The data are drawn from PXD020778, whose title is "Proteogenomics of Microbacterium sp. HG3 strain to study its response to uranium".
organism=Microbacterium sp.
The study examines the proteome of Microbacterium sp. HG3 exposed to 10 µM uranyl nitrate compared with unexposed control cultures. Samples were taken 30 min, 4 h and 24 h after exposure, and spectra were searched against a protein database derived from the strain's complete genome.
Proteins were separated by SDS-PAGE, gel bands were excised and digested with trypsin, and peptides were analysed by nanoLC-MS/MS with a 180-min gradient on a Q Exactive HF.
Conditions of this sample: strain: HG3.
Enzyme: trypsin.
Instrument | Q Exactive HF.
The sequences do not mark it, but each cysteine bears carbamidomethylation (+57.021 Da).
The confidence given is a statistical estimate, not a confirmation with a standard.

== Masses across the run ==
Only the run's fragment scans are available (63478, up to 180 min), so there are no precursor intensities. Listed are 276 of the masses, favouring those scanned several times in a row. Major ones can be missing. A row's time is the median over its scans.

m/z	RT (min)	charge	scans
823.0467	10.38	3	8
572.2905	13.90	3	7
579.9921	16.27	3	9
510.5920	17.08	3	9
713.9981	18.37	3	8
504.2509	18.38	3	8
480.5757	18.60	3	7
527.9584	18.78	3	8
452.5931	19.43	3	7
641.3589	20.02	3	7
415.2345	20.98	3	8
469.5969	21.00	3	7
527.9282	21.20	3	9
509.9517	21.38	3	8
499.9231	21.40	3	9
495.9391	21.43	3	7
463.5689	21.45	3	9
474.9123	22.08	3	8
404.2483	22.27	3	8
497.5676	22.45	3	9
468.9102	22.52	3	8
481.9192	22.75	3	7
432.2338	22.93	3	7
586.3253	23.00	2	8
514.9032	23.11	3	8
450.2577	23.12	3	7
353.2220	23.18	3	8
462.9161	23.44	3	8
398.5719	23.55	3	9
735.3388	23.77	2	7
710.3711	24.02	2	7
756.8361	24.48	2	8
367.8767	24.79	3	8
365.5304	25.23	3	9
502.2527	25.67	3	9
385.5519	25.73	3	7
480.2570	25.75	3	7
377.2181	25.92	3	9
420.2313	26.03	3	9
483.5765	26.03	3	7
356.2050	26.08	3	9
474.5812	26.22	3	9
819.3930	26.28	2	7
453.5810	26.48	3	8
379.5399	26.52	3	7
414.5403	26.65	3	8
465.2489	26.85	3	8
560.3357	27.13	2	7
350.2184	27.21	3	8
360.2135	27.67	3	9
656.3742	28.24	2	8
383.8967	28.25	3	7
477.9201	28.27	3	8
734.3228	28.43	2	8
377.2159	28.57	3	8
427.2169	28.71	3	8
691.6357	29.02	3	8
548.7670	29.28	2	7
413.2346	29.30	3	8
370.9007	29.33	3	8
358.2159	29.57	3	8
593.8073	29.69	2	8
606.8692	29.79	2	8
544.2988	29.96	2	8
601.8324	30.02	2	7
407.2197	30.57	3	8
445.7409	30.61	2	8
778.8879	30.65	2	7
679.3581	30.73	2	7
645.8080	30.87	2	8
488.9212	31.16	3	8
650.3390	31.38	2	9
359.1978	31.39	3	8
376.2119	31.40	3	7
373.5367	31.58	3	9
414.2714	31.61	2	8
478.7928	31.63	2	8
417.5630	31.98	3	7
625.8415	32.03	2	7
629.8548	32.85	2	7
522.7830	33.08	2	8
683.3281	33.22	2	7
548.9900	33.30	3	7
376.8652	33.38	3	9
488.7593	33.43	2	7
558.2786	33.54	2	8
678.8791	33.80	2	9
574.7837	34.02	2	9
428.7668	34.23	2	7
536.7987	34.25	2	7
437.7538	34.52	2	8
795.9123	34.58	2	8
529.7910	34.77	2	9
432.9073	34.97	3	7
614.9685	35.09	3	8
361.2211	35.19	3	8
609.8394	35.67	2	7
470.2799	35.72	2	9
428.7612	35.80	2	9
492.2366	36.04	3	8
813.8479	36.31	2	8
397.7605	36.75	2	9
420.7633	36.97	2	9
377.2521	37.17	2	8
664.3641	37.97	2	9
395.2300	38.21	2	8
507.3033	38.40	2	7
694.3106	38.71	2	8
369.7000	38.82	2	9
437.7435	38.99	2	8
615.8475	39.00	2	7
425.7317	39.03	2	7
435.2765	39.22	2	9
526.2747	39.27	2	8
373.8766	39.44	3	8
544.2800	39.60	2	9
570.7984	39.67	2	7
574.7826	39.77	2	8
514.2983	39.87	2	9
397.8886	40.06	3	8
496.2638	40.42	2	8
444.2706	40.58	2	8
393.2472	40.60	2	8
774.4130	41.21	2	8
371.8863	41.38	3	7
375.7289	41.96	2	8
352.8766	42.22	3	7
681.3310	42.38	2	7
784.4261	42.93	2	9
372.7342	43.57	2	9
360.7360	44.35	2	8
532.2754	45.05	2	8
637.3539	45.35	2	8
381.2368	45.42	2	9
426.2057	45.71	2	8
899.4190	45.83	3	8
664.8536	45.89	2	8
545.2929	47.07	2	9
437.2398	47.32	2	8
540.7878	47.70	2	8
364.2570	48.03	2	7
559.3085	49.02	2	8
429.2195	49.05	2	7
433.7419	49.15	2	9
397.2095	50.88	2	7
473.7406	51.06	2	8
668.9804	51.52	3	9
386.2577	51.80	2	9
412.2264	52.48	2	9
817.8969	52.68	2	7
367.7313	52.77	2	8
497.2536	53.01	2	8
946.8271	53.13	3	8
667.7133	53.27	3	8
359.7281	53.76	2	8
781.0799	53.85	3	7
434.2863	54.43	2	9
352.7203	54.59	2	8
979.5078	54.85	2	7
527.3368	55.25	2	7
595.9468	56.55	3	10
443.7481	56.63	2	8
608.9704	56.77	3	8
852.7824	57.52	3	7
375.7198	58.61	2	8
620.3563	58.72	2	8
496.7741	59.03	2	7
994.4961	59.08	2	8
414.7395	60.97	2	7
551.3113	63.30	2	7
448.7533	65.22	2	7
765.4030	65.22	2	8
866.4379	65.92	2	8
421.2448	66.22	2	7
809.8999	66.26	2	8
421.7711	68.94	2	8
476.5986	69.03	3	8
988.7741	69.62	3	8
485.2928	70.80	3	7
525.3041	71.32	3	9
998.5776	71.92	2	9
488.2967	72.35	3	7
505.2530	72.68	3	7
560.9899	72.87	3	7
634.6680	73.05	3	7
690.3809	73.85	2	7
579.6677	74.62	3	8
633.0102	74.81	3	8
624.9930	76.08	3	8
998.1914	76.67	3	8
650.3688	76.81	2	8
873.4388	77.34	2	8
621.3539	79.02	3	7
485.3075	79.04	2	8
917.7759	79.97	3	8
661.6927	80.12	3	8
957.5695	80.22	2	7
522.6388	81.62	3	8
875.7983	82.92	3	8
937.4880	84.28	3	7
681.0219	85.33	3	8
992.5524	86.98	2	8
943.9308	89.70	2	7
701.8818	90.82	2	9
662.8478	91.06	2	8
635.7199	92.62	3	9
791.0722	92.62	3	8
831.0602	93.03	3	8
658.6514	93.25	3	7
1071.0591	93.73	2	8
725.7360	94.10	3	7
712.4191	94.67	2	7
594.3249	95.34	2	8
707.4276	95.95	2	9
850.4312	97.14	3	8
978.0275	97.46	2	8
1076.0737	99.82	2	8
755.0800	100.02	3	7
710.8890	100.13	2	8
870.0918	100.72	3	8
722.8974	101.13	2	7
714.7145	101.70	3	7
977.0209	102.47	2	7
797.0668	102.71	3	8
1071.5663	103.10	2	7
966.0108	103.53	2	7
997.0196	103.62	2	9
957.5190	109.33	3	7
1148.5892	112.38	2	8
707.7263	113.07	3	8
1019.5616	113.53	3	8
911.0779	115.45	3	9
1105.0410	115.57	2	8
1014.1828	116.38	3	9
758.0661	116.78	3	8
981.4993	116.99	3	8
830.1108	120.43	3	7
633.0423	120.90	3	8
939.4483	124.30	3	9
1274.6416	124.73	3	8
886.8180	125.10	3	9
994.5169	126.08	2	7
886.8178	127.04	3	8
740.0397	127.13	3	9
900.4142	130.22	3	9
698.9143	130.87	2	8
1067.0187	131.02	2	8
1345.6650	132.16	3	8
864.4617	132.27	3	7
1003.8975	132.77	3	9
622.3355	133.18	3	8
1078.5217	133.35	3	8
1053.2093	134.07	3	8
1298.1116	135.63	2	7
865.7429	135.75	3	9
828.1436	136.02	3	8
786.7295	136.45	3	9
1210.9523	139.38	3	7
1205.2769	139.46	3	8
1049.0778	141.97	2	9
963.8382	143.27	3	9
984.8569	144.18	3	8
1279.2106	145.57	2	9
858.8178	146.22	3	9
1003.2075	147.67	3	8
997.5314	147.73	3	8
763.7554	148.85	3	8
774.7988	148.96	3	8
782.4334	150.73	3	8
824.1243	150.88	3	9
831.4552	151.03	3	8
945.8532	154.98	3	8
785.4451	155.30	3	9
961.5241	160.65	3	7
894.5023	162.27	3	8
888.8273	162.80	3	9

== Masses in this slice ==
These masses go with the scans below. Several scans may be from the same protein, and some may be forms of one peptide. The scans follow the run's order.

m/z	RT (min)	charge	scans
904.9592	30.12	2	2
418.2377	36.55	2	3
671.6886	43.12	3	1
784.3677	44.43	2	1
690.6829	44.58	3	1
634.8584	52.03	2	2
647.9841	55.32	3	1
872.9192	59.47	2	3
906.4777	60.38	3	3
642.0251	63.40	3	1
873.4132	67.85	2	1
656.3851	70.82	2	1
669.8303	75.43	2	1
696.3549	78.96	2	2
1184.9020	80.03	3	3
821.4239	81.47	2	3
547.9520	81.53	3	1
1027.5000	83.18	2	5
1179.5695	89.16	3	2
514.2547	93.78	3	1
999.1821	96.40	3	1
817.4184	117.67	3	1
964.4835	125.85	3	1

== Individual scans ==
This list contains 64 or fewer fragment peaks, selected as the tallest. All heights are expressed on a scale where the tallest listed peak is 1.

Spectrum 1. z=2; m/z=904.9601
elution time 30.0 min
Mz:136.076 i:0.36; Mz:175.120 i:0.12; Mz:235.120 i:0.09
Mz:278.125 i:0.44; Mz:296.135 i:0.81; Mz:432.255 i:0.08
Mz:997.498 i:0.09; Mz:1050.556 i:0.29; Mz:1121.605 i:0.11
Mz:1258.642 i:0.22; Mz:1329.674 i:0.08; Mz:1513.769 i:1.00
Sequence: SAHPSAHALNYVEAVSR (very likely)
Ions assigned: 175.120 y1+; 432.255 y4+; 1050.556 y9+; 1121.605 y10+; 1258.642 y11+; 1329.674 y12+; 1513.769 y14+; 296.135 b3+; 278.125 b3-H2O+; 235.120 int HP; 136.076 imm Y

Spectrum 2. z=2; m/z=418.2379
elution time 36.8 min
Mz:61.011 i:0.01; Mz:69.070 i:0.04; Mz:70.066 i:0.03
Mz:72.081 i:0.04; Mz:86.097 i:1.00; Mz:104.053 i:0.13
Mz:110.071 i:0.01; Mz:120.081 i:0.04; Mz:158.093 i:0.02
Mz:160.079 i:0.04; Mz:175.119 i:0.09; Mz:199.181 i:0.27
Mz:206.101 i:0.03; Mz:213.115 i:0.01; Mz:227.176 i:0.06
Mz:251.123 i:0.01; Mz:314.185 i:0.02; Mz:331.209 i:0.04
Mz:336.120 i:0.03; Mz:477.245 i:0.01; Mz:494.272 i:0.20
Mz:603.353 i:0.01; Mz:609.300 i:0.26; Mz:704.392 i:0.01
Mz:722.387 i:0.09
Sequence: ILDYGVR (near certain)
Ions assigned: 175.119 y1+; 331.209 y3+; 494.272 y4+; 609.300 y5+; 722.387 y6+; 227.176 b2+; 158.093 y1-NH3+; 314.185 y3-NH3+; 477.245 y4-NH3+; 199.181 a2+; 336.120 int DYG; 72.081 imm V; 86.097 imm L/I

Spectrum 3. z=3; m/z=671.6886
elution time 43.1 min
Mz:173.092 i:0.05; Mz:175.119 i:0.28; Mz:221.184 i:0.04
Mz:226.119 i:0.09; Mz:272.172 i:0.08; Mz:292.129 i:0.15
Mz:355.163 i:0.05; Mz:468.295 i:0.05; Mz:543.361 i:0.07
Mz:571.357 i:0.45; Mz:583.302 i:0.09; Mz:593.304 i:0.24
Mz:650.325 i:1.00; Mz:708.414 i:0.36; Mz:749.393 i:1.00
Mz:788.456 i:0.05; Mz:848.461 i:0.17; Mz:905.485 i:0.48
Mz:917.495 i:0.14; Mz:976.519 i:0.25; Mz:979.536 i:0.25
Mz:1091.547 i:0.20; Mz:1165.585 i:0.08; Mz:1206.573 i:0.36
Sequence: TRVTLHVDDAGVVGPYASR (near certain)
Ions assigned: 175.119 y1+; 593.304 y5+; 650.325 y6+; 749.393 y7+; 848.461 y8+; 905.485 y9+; 976.519 y10+; 1091.547 y11+; 1206.573 y12+; 571.357 b5+; 708.414 b6+; 1165.585 b11+; 583.302 b11++; 543.361 a5+

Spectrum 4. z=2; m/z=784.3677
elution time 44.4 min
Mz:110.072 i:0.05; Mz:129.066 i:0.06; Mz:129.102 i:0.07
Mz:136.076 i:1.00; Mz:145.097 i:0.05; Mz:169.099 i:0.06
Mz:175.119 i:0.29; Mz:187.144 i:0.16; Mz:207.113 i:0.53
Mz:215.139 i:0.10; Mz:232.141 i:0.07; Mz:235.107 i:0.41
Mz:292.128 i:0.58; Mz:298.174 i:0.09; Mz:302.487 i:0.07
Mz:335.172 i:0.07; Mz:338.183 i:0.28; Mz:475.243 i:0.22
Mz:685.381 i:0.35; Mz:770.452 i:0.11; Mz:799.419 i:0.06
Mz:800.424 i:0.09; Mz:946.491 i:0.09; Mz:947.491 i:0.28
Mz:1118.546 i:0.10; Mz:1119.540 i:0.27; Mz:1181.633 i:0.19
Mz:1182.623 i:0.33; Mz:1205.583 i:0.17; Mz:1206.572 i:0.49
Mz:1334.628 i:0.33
Sequence: YAGASGDFNPIHYR (near certain)
Ions assigned: 175.119 y1+; 338.183 y2+; 475.243 y3+; 685.381 y5+; 799.419 y6+; 946.491 y7+; 1118.546 y9+; 1205.583 y10+; 235.107 b2+; 292.128 b3+; 207.113 a2+; 129.066 int AG; 110.072 imm H; 136.076 imm Y

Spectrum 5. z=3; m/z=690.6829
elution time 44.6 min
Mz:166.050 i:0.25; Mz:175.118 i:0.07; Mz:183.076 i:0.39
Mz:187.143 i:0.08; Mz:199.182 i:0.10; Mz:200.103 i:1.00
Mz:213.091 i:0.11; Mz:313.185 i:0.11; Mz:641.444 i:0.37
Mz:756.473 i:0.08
Sequence: AQIIM[Oxidation]DYYQGDDPLKRK (very likely)
Ions assigned: 641.444 y5+; 756.473 y6+; 200.103 b2+; 313.185 b3+; 183.076 b2-NH3+

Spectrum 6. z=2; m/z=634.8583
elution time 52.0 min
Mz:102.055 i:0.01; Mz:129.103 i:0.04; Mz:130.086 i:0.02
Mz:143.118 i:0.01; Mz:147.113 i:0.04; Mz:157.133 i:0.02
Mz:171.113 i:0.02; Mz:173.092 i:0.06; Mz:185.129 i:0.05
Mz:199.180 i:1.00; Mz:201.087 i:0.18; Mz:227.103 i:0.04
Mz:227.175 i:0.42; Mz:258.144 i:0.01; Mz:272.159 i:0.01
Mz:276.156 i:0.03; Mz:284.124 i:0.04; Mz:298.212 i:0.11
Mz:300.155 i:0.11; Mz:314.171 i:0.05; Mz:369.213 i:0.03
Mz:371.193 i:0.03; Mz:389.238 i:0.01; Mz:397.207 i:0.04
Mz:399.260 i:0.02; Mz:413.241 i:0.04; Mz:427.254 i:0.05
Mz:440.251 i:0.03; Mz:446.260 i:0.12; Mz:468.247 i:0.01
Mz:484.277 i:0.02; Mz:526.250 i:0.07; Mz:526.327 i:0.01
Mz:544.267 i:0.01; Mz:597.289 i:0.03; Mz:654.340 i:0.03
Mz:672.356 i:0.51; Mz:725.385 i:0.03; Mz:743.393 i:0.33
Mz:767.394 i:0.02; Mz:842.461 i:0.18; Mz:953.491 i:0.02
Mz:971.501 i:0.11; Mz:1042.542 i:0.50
Sequence: LIAEVAPEGLEK (near certain)
Ions assigned: 147.113 y1+; 276.156 y2+; 389.238 y3+; 446.260 y4+; 672.356 y6+; 743.393 y7+; 842.461 y8+; 971.501 y9+; 1042.542 y10+; 227.175 b2+; 298.212 b3+; 427.254 b4+; 526.327 b5+; 129.103 y1-H2O+; 130.086 y1-NH3+; 258.144 y2-H2O+; 654.340 y6-H2O+; 725.385 y7-H2O+; 953.491 y9-H2O+; 199.180 a2+; 399.260 a4+; 143.118 int VA-CO; 157.133 int IA-CO; 171.113 int VA; 173.092 int AE-CO; 185.129 int IA; 201.087 int AE; 227.103 int PE; 284.124 int PEG; 300.155 int AEV; 314.171 int IAE; 371.193 int AEVA; 397.207 int EVAP; 413.241 int IAEV; 526.250 int PEGLE; 102.055 imm E

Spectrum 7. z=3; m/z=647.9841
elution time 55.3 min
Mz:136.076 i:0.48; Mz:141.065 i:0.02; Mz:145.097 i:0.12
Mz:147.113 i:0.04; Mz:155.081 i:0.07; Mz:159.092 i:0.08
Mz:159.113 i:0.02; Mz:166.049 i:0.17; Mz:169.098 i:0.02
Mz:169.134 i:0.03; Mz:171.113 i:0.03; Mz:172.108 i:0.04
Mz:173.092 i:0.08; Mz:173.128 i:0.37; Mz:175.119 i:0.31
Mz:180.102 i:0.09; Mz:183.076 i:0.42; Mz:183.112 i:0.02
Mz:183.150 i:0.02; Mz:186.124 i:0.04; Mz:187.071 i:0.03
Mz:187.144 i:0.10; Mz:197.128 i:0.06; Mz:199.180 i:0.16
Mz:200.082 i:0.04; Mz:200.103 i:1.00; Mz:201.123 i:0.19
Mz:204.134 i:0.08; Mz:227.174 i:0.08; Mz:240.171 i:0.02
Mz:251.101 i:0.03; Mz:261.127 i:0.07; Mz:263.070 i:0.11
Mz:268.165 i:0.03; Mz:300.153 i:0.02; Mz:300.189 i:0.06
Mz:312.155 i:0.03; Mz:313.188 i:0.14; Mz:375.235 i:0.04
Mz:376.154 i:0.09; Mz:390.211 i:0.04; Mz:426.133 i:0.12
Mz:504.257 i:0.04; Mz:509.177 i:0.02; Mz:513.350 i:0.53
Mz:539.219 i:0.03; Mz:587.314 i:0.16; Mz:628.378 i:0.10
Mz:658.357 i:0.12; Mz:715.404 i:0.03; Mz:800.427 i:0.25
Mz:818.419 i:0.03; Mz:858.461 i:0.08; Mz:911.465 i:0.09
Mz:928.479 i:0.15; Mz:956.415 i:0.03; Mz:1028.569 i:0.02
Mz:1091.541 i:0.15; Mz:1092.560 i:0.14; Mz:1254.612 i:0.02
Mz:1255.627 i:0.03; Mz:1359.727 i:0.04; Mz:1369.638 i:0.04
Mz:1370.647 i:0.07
Against scan 5, the neutral mass is about 128.10 Da lighter. The peaks in common include that scan's b2+ and b3+. Moved by the same mass: scan 5's y5+ to 513.350 (y4+ here), y6+ to 628.378 (y5+ here).
Sequence: AQIIM[Oxidation]DYYQGDDPLKR (near certain)
Ions assigned: 175.119 y1+; 513.350 y4+; 628.378 y5+; 800.427 y7+; 928.479 y8+; 1091.541 y9+; 1254.612 y10+; 1369.638 y11+; 200.103 b2+; 313.188 b3+; 911.465 y8-NH3+; 183.076 b2-NH3+; 172.108 a2+; 199.180 int II-CO; 227.174 int II; 261.127 int IM[Oxidation]; 263.070 int M[Oxidation]D; 376.154 int IM[Oxidation]D; 426.133 int M[Oxidation]DY; 539.219 int IM[Oxidation]DY; 136.076 imm Y

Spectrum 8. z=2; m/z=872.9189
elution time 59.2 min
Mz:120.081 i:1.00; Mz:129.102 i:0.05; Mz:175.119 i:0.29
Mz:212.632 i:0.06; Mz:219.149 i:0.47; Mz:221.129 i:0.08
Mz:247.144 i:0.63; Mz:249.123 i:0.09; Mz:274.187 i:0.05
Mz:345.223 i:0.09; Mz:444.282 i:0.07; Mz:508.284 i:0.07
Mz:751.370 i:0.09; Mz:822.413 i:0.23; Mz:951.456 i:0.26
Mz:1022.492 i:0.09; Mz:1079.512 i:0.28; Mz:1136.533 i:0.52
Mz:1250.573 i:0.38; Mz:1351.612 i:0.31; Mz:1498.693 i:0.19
Sequence: VFFTNGGAEANEYAVR (near certain)
Ions assigned: 175.119 y1+; 274.187 y2+; 345.223 y3+; 508.284 y4+; 751.370 y6+; 822.413 y7+; 951.456 y8+; 1022.492 y9+; 1079.512 y10+; 1136.533 y11+; 1250.573 y12+; 1351.612 y13+; 1498.693 y14+; 247.144 b2+; 219.149 a2+; 221.129 int FT-CO; 249.123 int FT; 120.081 imm F

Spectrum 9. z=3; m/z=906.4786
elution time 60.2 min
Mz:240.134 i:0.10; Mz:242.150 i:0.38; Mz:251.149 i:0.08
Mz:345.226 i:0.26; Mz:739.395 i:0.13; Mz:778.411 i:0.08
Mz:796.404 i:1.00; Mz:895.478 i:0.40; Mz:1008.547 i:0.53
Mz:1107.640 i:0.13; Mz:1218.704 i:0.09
Sequence: LQKEANQLWENQQVLVGHAADVAR (very likely)
Ions assigned: 345.226 y3+; 739.395 y7+; 796.404 y8+; 895.478 y9+; 1008.547 y10+; 1107.640 y11+; 242.150 b2+; 778.411 y8-H2O+

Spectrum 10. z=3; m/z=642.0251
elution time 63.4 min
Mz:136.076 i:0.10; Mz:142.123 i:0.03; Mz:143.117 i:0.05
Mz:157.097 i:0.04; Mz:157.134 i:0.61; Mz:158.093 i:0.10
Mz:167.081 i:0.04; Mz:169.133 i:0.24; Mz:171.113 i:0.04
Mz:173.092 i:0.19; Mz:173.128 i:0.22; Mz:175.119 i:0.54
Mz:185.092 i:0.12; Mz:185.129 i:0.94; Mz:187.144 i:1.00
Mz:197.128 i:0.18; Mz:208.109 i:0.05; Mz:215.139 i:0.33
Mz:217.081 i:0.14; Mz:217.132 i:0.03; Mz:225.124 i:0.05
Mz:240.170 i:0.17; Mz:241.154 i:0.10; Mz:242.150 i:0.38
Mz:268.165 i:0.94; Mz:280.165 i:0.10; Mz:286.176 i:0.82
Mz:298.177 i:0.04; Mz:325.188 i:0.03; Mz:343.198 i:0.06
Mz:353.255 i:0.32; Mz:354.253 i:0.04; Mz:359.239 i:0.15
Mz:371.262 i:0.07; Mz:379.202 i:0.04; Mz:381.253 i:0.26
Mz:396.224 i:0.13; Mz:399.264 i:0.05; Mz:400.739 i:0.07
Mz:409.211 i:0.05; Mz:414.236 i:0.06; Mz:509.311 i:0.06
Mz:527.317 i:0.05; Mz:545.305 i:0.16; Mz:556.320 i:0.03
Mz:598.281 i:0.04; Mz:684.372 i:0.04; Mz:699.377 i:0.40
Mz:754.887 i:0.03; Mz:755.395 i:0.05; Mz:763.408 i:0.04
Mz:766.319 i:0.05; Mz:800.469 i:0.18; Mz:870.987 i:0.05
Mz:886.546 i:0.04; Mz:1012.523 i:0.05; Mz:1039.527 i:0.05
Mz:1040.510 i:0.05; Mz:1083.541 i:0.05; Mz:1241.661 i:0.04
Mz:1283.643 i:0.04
Sequence: LATIQPSIANDVRGELAR (very likely)
Ions assigned: 175.119 y1+; 359.239 y3+; 545.305 y5+; 800.469 y7+; 400.739 y7++; 699.377 y13++; 763.408 y14++; 185.129 b2+; 286.176 b3+; 399.264 b4+; 527.317 b5+; 158.093 y1-NH3+; 684.372 y6-NH3+; 1012.523 y9-NH3+; 754.887 y14-NH3++; 268.165 b3-H2O+; 381.253 b4-H2O+; 509.311 b5-H2O+; 157.134 a2+; 371.262 a4+; 157.097 int PS-CO; 167.081 int PS-H2O; 173.092 int AT; 185.092 int PS; 187.144 int TI-CO; 197.128 int TI-H2O; 215.139 int TI; 242.150 int IQ; 280.165 int PSI-H2O; 298.177 int PSI; 325.188 int TIQ-H2O; 343.198 int TIQ; 414.236 int ATIQ; 598.281 int PSIAND; 755.395 y14-NH3++ 13C

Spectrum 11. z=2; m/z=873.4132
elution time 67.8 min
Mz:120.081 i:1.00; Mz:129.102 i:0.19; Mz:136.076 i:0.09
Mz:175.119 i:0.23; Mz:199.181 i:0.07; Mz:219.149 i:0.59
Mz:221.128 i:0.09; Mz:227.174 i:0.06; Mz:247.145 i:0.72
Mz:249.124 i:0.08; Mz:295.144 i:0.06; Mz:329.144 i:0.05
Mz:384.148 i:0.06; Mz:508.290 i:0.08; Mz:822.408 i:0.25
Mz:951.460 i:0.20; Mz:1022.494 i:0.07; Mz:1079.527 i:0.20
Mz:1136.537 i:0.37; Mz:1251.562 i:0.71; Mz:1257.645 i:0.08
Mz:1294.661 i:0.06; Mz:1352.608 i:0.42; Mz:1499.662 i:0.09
Relative to scan 8, the neutral mass is about 0.99 Da heavier. Recurring here: that scan's b2+, y1+, y4+, y7+, y8+, y9+, y10+ and y11+. Moved by the same mass: scan 8's y12+ to 1251.562, y13+ to 1352.608, y14+ to 1499.662.
Sequence: VFFTN[Deamidated]GGAEANEYAVR (near certain)
Ions assigned: 175.119 y1+; 508.290 y4+; 822.408 y7+; 951.460 y8+; 1022.494 y9+; 1079.527 y10+; 1136.537 y11+; 1251.562 y12+; 1352.608 y13+; 1499.662 y14+; 247.145 b2+; 219.149 a2+; 221.128 int FT-CO; 249.124 int FT; 295.144 int FF; 329.144 int GAEA; 120.081 imm F; 136.076 imm Y

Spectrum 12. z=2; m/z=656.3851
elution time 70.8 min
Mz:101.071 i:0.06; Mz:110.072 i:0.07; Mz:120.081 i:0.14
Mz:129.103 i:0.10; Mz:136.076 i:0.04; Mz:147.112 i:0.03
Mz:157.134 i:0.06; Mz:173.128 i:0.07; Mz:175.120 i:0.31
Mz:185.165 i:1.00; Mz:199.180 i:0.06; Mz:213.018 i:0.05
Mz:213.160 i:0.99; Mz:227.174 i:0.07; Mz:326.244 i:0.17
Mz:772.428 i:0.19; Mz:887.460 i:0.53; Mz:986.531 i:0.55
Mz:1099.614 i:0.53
Sequence: VLLVDDQQLIR (near certain)
Ions assigned: 175.120 y1+; 772.428 y6+; 887.460 y7+; 986.531 y8+; 1099.614 y9+; 213.160 b2+; 326.244 b3+; 185.165 a2+; 199.180 int LL-CO; 227.174 int LL; 101.071 imm Q

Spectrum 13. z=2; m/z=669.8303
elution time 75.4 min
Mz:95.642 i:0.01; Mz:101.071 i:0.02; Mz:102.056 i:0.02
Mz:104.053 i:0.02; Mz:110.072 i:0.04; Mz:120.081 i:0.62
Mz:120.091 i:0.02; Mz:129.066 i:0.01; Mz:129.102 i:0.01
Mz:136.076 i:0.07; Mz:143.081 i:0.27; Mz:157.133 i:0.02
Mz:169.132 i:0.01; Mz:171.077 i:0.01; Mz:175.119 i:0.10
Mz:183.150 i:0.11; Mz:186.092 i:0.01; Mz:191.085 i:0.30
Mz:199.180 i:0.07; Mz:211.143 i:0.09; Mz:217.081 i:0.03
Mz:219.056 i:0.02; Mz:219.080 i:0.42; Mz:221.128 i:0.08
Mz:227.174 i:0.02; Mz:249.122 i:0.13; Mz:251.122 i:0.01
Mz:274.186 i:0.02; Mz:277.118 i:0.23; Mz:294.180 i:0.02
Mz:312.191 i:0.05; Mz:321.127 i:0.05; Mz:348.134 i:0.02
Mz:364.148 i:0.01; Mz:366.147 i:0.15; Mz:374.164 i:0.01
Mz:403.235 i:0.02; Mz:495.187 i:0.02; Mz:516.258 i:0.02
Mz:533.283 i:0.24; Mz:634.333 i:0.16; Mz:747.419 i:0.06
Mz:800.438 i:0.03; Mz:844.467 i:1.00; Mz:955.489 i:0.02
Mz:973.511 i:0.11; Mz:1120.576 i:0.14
Sequence: SMFEPITPGGFR (near certain)
Ions assigned: 175.119 y1+; 533.283 y5+; 634.333 y6+; 747.419 y7+; 844.467 y8+; 973.511 y9+; 1120.576 y10+; 219.080 b2+; 366.147 b3+; 495.187 b4+; 516.258 y5-NH3+; 955.489 y9-H2O+; 348.134 b3-H2O+; 191.085 a2+; 183.150 int PI-CO; 211.143 int PI; 249.122 int FE-CO; 277.118 int FE; 294.180 int PIT-H2O; 312.191 int PIT; 102.056 imm E; 104.053 imm M; 120.081 imm F

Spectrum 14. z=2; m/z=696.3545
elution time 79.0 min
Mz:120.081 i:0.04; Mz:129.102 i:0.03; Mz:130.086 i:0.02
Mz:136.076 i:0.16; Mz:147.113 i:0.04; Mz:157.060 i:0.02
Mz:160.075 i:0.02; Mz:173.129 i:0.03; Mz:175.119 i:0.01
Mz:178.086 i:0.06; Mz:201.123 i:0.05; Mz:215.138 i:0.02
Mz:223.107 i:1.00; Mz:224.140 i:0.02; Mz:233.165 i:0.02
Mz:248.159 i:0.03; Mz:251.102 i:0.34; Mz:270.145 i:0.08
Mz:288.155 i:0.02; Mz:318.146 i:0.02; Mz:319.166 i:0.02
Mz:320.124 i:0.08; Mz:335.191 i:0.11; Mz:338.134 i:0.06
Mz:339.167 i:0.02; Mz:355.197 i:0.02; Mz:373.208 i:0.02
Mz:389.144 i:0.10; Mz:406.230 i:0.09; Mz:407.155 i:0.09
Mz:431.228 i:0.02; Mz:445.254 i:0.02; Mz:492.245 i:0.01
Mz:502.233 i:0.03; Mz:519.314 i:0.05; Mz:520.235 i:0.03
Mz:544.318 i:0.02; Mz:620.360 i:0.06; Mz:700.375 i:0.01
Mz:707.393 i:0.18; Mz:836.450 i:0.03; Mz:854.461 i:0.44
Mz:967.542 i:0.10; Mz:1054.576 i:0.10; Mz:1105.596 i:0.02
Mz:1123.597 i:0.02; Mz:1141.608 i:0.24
Sequence: SYSSIFSTLASTK (near certain)
Ions assigned: 147.113 y1+; 248.159 y2+; 335.191 y3+; 406.230 y4+; 519.314 y5+; 620.360 y6+; 707.393 y7+; 854.461 y8+; 967.542 y9+; 1054.576 y10+; 1141.608 y11+; 251.102 b2+; 338.134 b3+; 129.102 y1-H2O+; 130.086 y1-NH3+; 836.450 y8-H2O+; 1123.597 y11-H2O+; 320.124 b3-H2O+; 407.155 b4-H2O+; 520.235 b5-H2O+; 223.107 a2+; 173.129 int SI-CO; 201.123 int SI; 215.138 int TL; 270.145 int SSI-H2O; 288.155 int SSI; 373.208 int STLA; 120.081 imm F; 136.076 imm Y

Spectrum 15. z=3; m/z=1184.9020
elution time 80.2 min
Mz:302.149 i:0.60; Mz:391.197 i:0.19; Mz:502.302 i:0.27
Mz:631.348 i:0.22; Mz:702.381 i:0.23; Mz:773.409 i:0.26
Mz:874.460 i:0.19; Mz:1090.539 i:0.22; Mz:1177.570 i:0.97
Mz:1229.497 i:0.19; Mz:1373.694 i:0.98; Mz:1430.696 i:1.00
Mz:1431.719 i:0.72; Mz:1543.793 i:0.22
Sequence: FTAAMAAVEATDPM[Oxidation]RDDTVLGPVSSETAAENLQK (likely); or FTAAM[Oxidation]AAVEATDPMRDDTVLGPVSSETAAENLQK (long shot)
Positional isomers that this scan does not fully resolve.
Ions assigned under the best match: 502.302 y4+; 631.348 y5+; 702.381 y6+; 773.409 y7+; 874.460 y8+; 1090.539 y10+; 1177.570 y11+; 1373.694 y13+; 1430.696 y14+; 1543.793 y15+; 391.197 b4+; 302.149 b3-H2O+

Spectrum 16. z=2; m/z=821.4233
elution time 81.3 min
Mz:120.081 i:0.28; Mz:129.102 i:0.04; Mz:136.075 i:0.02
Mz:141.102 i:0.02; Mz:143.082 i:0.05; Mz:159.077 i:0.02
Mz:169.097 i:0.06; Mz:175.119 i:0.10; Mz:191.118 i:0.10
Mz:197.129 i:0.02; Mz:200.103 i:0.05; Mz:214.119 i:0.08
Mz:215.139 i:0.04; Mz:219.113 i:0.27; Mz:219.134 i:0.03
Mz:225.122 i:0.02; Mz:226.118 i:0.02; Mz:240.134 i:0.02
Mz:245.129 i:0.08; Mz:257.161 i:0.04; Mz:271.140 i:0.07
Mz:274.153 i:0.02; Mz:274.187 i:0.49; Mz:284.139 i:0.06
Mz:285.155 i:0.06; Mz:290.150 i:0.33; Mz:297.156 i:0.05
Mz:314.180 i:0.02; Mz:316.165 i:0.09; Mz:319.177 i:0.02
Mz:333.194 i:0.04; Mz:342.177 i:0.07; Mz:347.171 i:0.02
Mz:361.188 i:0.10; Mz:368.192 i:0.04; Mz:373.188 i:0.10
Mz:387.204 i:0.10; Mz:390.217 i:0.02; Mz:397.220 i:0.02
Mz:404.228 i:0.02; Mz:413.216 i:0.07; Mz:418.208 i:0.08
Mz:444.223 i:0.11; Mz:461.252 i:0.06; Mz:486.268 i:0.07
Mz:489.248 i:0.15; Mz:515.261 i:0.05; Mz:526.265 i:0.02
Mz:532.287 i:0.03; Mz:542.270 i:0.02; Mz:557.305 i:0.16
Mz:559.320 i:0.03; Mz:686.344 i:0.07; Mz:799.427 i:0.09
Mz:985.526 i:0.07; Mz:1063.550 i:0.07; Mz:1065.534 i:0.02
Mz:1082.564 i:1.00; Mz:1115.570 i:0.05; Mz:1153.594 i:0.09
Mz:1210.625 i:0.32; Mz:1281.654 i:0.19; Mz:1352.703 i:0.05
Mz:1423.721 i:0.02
Sequence: FAAAAGAPWLEAPDVR (near certain)
Ions assigned: 175.119 y1+; 274.187 y2+; 486.268 y4+; 557.305 y5+; 686.344 y6+; 799.427 y7+; 1082.564 y9+; 1153.594 y10+; 1210.625 y11+; 1281.654 y12+; 1352.703 y13+; 1423.721 y14+; 219.113 b2+; 290.150 b3+; 361.188 b4+; 489.248 b6+; 257.161 y2-NH3+; 1065.534 y9-NH3+; 542.270 b7-H2O+; 191.118 a2+; 333.194 a4+; 461.252 a6+; 141.102 int AP-CO; 143.082 int AA; 169.097 int AP; 200.103 int AAG; 214.119 int AAA; 226.118 int GAP; 271.140 int AAAG; 284.139 int PW; 285.155 int AAAA; 297.156 int AGAP; 526.265 int PWLE; 120.081 imm F

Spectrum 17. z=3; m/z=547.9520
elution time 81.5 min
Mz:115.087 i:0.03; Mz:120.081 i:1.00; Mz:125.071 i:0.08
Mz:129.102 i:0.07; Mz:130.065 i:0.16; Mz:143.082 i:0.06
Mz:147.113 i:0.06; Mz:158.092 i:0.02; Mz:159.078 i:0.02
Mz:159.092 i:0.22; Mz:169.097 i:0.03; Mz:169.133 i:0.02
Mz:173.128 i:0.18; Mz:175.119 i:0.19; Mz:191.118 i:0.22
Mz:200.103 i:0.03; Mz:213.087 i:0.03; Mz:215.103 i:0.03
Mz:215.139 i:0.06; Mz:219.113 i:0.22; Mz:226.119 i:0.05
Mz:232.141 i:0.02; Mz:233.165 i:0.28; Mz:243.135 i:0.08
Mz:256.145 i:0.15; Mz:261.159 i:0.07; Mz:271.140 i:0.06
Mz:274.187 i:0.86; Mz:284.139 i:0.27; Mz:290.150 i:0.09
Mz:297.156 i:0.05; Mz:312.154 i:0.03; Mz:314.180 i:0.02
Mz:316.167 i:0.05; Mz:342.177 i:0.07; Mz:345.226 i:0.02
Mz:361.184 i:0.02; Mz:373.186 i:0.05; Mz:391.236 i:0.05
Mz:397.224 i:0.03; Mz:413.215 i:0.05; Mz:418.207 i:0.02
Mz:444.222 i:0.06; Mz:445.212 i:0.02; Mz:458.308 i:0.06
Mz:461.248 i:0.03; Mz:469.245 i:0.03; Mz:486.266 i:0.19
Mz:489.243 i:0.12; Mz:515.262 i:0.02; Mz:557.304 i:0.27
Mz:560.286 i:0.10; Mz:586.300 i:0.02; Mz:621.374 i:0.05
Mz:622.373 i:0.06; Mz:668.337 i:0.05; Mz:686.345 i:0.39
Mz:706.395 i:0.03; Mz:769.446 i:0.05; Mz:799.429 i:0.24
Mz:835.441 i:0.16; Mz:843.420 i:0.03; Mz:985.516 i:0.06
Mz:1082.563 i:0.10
Same neutral mass as scan 16, in a different charge state and at about the same time. Recurring here: scan 16's b6+, y1+, y2+, y4+, y5+, y6+, y7+ and y9+.
Sequence: FAAAAGAPWLEAPDVR (near certain)
Ions assigned: 175.119 y1+; 274.187 y2+; 486.266 y4+; 557.304 y5+; 686.345 y6+; 799.429 y7+; 985.516 y8+; 1082.563 y9+; 219.113 b2+; 290.150 b3+; 361.184 b4+; 489.243 b6+; 560.286 b7+; 843.420 b9+; 158.092 y1-NH3+; 469.245 y4-NH3+; 668.337 y6-H2O+; 191.118 a2+; 461.248 a6+; 115.087 int AA-CO; 143.082 int AA; 169.097 int AP; 200.103 int AAG; 213.087 int PD; 215.103 int DV; 215.139 int LE-CO; 226.119 int GAP; 243.135 int LE; 256.145 int PW-CO; 271.140 int AAAG; 284.139 int PW; 297.156 int AGAP; 312.154 int PDV; 397.224 int PWL; 120.081 imm F; 159.092 imm W

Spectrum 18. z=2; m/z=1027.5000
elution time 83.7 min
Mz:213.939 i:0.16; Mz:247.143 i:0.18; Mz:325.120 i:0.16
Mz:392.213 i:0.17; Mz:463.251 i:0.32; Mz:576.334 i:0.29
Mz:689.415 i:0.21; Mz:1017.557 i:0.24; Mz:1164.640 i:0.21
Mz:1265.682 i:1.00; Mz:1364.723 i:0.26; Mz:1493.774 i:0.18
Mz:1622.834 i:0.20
Sequence: ADGSTEEVTFDNVIIATGSK (near certain)
Ions assigned: 392.213 y4+; 463.251 y5+; 576.334 y6+; 689.415 y7+; 1017.557 y10+; 1164.640 y11+; 1265.682 y12+; 1364.723 y13+; 1493.774 y14+; 1622.834 y15+

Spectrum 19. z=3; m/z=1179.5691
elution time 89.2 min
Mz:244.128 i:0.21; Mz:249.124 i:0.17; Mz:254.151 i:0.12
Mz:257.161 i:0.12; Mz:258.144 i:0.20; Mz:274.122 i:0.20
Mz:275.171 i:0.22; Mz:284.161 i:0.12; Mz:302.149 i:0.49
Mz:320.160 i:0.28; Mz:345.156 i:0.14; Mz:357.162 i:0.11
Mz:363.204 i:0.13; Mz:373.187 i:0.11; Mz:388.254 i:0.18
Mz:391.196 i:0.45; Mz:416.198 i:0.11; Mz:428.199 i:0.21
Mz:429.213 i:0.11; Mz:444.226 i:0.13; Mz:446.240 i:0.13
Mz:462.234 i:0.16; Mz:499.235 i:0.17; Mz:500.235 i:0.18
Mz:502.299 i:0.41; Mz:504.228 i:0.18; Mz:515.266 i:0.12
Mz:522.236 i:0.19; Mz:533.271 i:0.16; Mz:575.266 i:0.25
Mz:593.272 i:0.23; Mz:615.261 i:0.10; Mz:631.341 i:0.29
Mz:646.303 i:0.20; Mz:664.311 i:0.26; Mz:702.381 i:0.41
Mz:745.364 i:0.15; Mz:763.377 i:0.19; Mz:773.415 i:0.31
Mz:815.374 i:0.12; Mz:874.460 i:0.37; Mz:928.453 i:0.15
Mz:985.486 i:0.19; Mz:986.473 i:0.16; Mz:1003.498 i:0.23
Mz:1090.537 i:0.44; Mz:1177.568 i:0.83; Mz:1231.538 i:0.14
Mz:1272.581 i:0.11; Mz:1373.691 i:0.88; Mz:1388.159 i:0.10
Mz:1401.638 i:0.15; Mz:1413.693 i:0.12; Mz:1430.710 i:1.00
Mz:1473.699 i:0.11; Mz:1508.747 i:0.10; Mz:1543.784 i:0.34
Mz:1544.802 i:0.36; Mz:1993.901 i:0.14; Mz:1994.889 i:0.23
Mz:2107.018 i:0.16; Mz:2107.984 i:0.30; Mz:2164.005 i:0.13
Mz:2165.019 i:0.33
Sequence: FTAAMAAVEATDPMRDDTVLGPVSSETAAENLQK (near certain)
Ions assigned: 275.171 y2+; 388.254 y3+; 502.299 y4+; 631.341 y5+; 702.381 y6+; 773.415 y7+; 874.460 y8+; 1003.498 y9+; 1090.537 y10+; 1177.568 y11+; 1373.691 y13+; 1430.710 y14+; 1543.784 y15+; 249.124 b2+; 320.160 b3+; 391.196 b4+; 522.236 b5+; 593.272 b6+; 664.311 b7+; 763.377 b8+; 1993.901 b19+; 2164.005 b21+; 257.161 y2-H2O+; 258.144 y2-NH3+; 985.486 y9-H2O+; 986.473 y9-NH3+; 1413.693 y14-NH3+; 302.149 b3-H2O+; 373.187 b4-H2O+; 504.228 b5-H2O+; 575.266 b6-H2O+; 646.303 b7-H2O+; 745.364 b8-H2O+; 363.204 a4+; 244.128 int TAA; 254.151 int GPV; 274.122 int AAM; 284.161 int PVS; 345.156 int AAMA; 500.235 int PVSSE; 1994.889 b19+ 13C; 2165.019 b21+ 13C

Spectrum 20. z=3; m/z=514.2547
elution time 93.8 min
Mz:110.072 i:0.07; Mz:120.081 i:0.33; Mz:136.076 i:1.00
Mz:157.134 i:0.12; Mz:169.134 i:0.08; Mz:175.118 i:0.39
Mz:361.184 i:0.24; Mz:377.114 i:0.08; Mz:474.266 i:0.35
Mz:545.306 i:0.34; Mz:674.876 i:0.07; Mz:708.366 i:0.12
Sequence: LMTCDVLYALADR (very likely)
Ions assigned: 175.118 y1+; 361.184 y3+; 474.266 y4+; 545.306 y5+; 708.366 y6+; 377.114 int TCD; 136.076 imm Y

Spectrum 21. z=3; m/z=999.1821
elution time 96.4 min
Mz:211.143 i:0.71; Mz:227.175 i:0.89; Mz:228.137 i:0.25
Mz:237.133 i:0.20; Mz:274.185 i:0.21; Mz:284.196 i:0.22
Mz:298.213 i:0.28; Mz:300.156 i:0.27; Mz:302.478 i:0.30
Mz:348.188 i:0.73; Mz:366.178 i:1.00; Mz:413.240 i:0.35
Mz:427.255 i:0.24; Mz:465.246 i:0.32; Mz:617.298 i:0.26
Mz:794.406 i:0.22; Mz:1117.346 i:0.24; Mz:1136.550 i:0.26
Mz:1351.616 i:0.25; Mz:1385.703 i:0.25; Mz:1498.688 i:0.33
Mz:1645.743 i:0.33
Sequence: LIAEVAPEGLEKVFFTNGGAEANEYAVR at M+1 (very likely)
Ions assigned: 274.185 y2+; 1136.550 y11+; 1351.616 y13+; 1498.688 y14+; 1645.743 y15+; 227.175 b2+; 298.213 b3+; 427.255 b4+; 300.156 int AEV; 413.240 int IAEV

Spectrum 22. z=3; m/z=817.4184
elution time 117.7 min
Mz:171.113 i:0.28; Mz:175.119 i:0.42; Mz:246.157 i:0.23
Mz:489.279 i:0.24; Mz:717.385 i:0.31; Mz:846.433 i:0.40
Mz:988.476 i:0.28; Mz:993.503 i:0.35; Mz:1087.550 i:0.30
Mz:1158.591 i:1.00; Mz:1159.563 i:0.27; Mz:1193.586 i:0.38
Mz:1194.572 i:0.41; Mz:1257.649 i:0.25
Sequence: YRIPDLDDVAVAEFEDIAATAR (very likely)
Ions assigned: 175.119 y1+; 246.157 y2+; 489.279 y5+; 717.385 y7+; 846.433 y8+; 993.503 y9+; 1193.586 y11+; 988.476 b8+; 1087.550 b9+; 1158.591 b10+; 1257.649 b11+; 171.113 int VA

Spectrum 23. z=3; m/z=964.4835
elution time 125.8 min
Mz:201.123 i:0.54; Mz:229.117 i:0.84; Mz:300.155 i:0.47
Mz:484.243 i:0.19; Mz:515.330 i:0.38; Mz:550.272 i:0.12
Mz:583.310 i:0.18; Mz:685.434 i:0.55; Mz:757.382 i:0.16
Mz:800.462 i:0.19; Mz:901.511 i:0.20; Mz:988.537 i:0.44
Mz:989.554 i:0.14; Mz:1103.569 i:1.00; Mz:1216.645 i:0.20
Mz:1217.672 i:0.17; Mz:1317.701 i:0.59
Sequence: DLATTVTETDEVEAVTIDSTDGLNILR (very likely)
Ions assigned: 515.330 y4+; 685.434 y6+; 800.462 y7+; 901.511 y8+; 988.537 y9+; 1103.569 y10+; 1216.645 y11+; 1317.701 y12+; 229.117 b2+; 300.155 b3+; 484.243 b5-H2O+; 583.310 b6-H2O+; 201.123 a2+

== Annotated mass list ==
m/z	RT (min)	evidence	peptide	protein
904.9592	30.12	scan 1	SAHPSAHALNYVEAVSR	-
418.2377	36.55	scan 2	ILDYGVR	MaoC family dehydratase N-terminal domain-containing protein (A0ACD4B3R5)
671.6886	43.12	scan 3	TRVTLHVDDAGVVGPYASR	-
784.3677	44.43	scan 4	YAGASGDFNPIHYR	MaoC family dehydratase N-terminal domain-containing protein (A0ACD4B3R5)
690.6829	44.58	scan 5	AQIIM[Oxidation]DYYQGDDPLKRK	nrdF
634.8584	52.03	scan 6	LIAEVAPEGLEK	Aspartate aminotransferase family protein (A0ACD4B3J6)
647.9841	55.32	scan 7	AQIIM[Oxidation]DYYQGDDPLKR	nrdF
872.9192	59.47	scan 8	VFFTNGGAEANEYAVR	Aspartate aminotransferase family protein (A0ACD4B3J6)
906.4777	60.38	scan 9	LQKEANQLWENQQVLVGHAADVAR	-
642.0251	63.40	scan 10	LATIQPSIANDVRGELAR	Aspartate aminotransferase family protein (A0ACD4B3J6)
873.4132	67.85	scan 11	VFFTN[Deamidated]GGAEANEYAVR	Aspartate aminotransferase family protein (A0ACD4B3J6)
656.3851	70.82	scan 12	VLLVDDQQLIR	-
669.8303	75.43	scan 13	SMFEPITPGGFR	-
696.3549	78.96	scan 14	SYSSIFSTLASTK	nrdF
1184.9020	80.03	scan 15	FTAAMAAVEATDPM[Oxidation]RDDTVLGPVSSETAAENLQK (site uncertain)	-
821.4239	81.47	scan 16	FAAAAGAPWLEAPDVR	-
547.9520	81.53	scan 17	FAAAAGAPWLEAPDVR	-
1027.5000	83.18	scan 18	ADGSTEEVTFDNVIIATGSK	-
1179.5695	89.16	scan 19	FTAAMAAVEATDPMRDDTVLGPVSSETAAENLQK	-
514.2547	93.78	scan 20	LMTCDVLYALADR	Beta-lactamase family protein (A0AAD3X2K9)
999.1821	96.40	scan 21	LIAEVAPEGLEKVFFTNGGAEANEYAVR at M+1	Aspartate aminotransferase family protein (A0ACD4B3J6)
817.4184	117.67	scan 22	YRIPDLDDVAVAEFEDIAATAR	-
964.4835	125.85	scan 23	DLATTVTETDEVEAVTIDSTDGLNILR	-

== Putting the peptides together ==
- Scans 2 and 4: 2 peptides of MaoC family dehydratase N-terminal domain-containing protein (NMQ05_14415, A0ACD4B3R5, Microbacterium maritypicum). These scans cover residues 24-37 and 74-80 of its 132 residues.
- Scans 5, 7 and 14: 3 peptides of Class 1b ribonucleoside-diphosphate reductase subunit beta (nrdF, A0ACD4B3N1, Microbacterium maritypicum). These scans cover residues 110-122 and 141-157 of its 325 residues.
- Scans 6, 8, 10, 11 and 21: 4 peptides of Aspartate aminotransferase family protein (NMQ05_13280, A0ACD4B3J6, Microbacterium maritypicum). These scans cover residues 92-137 of its 462 residues.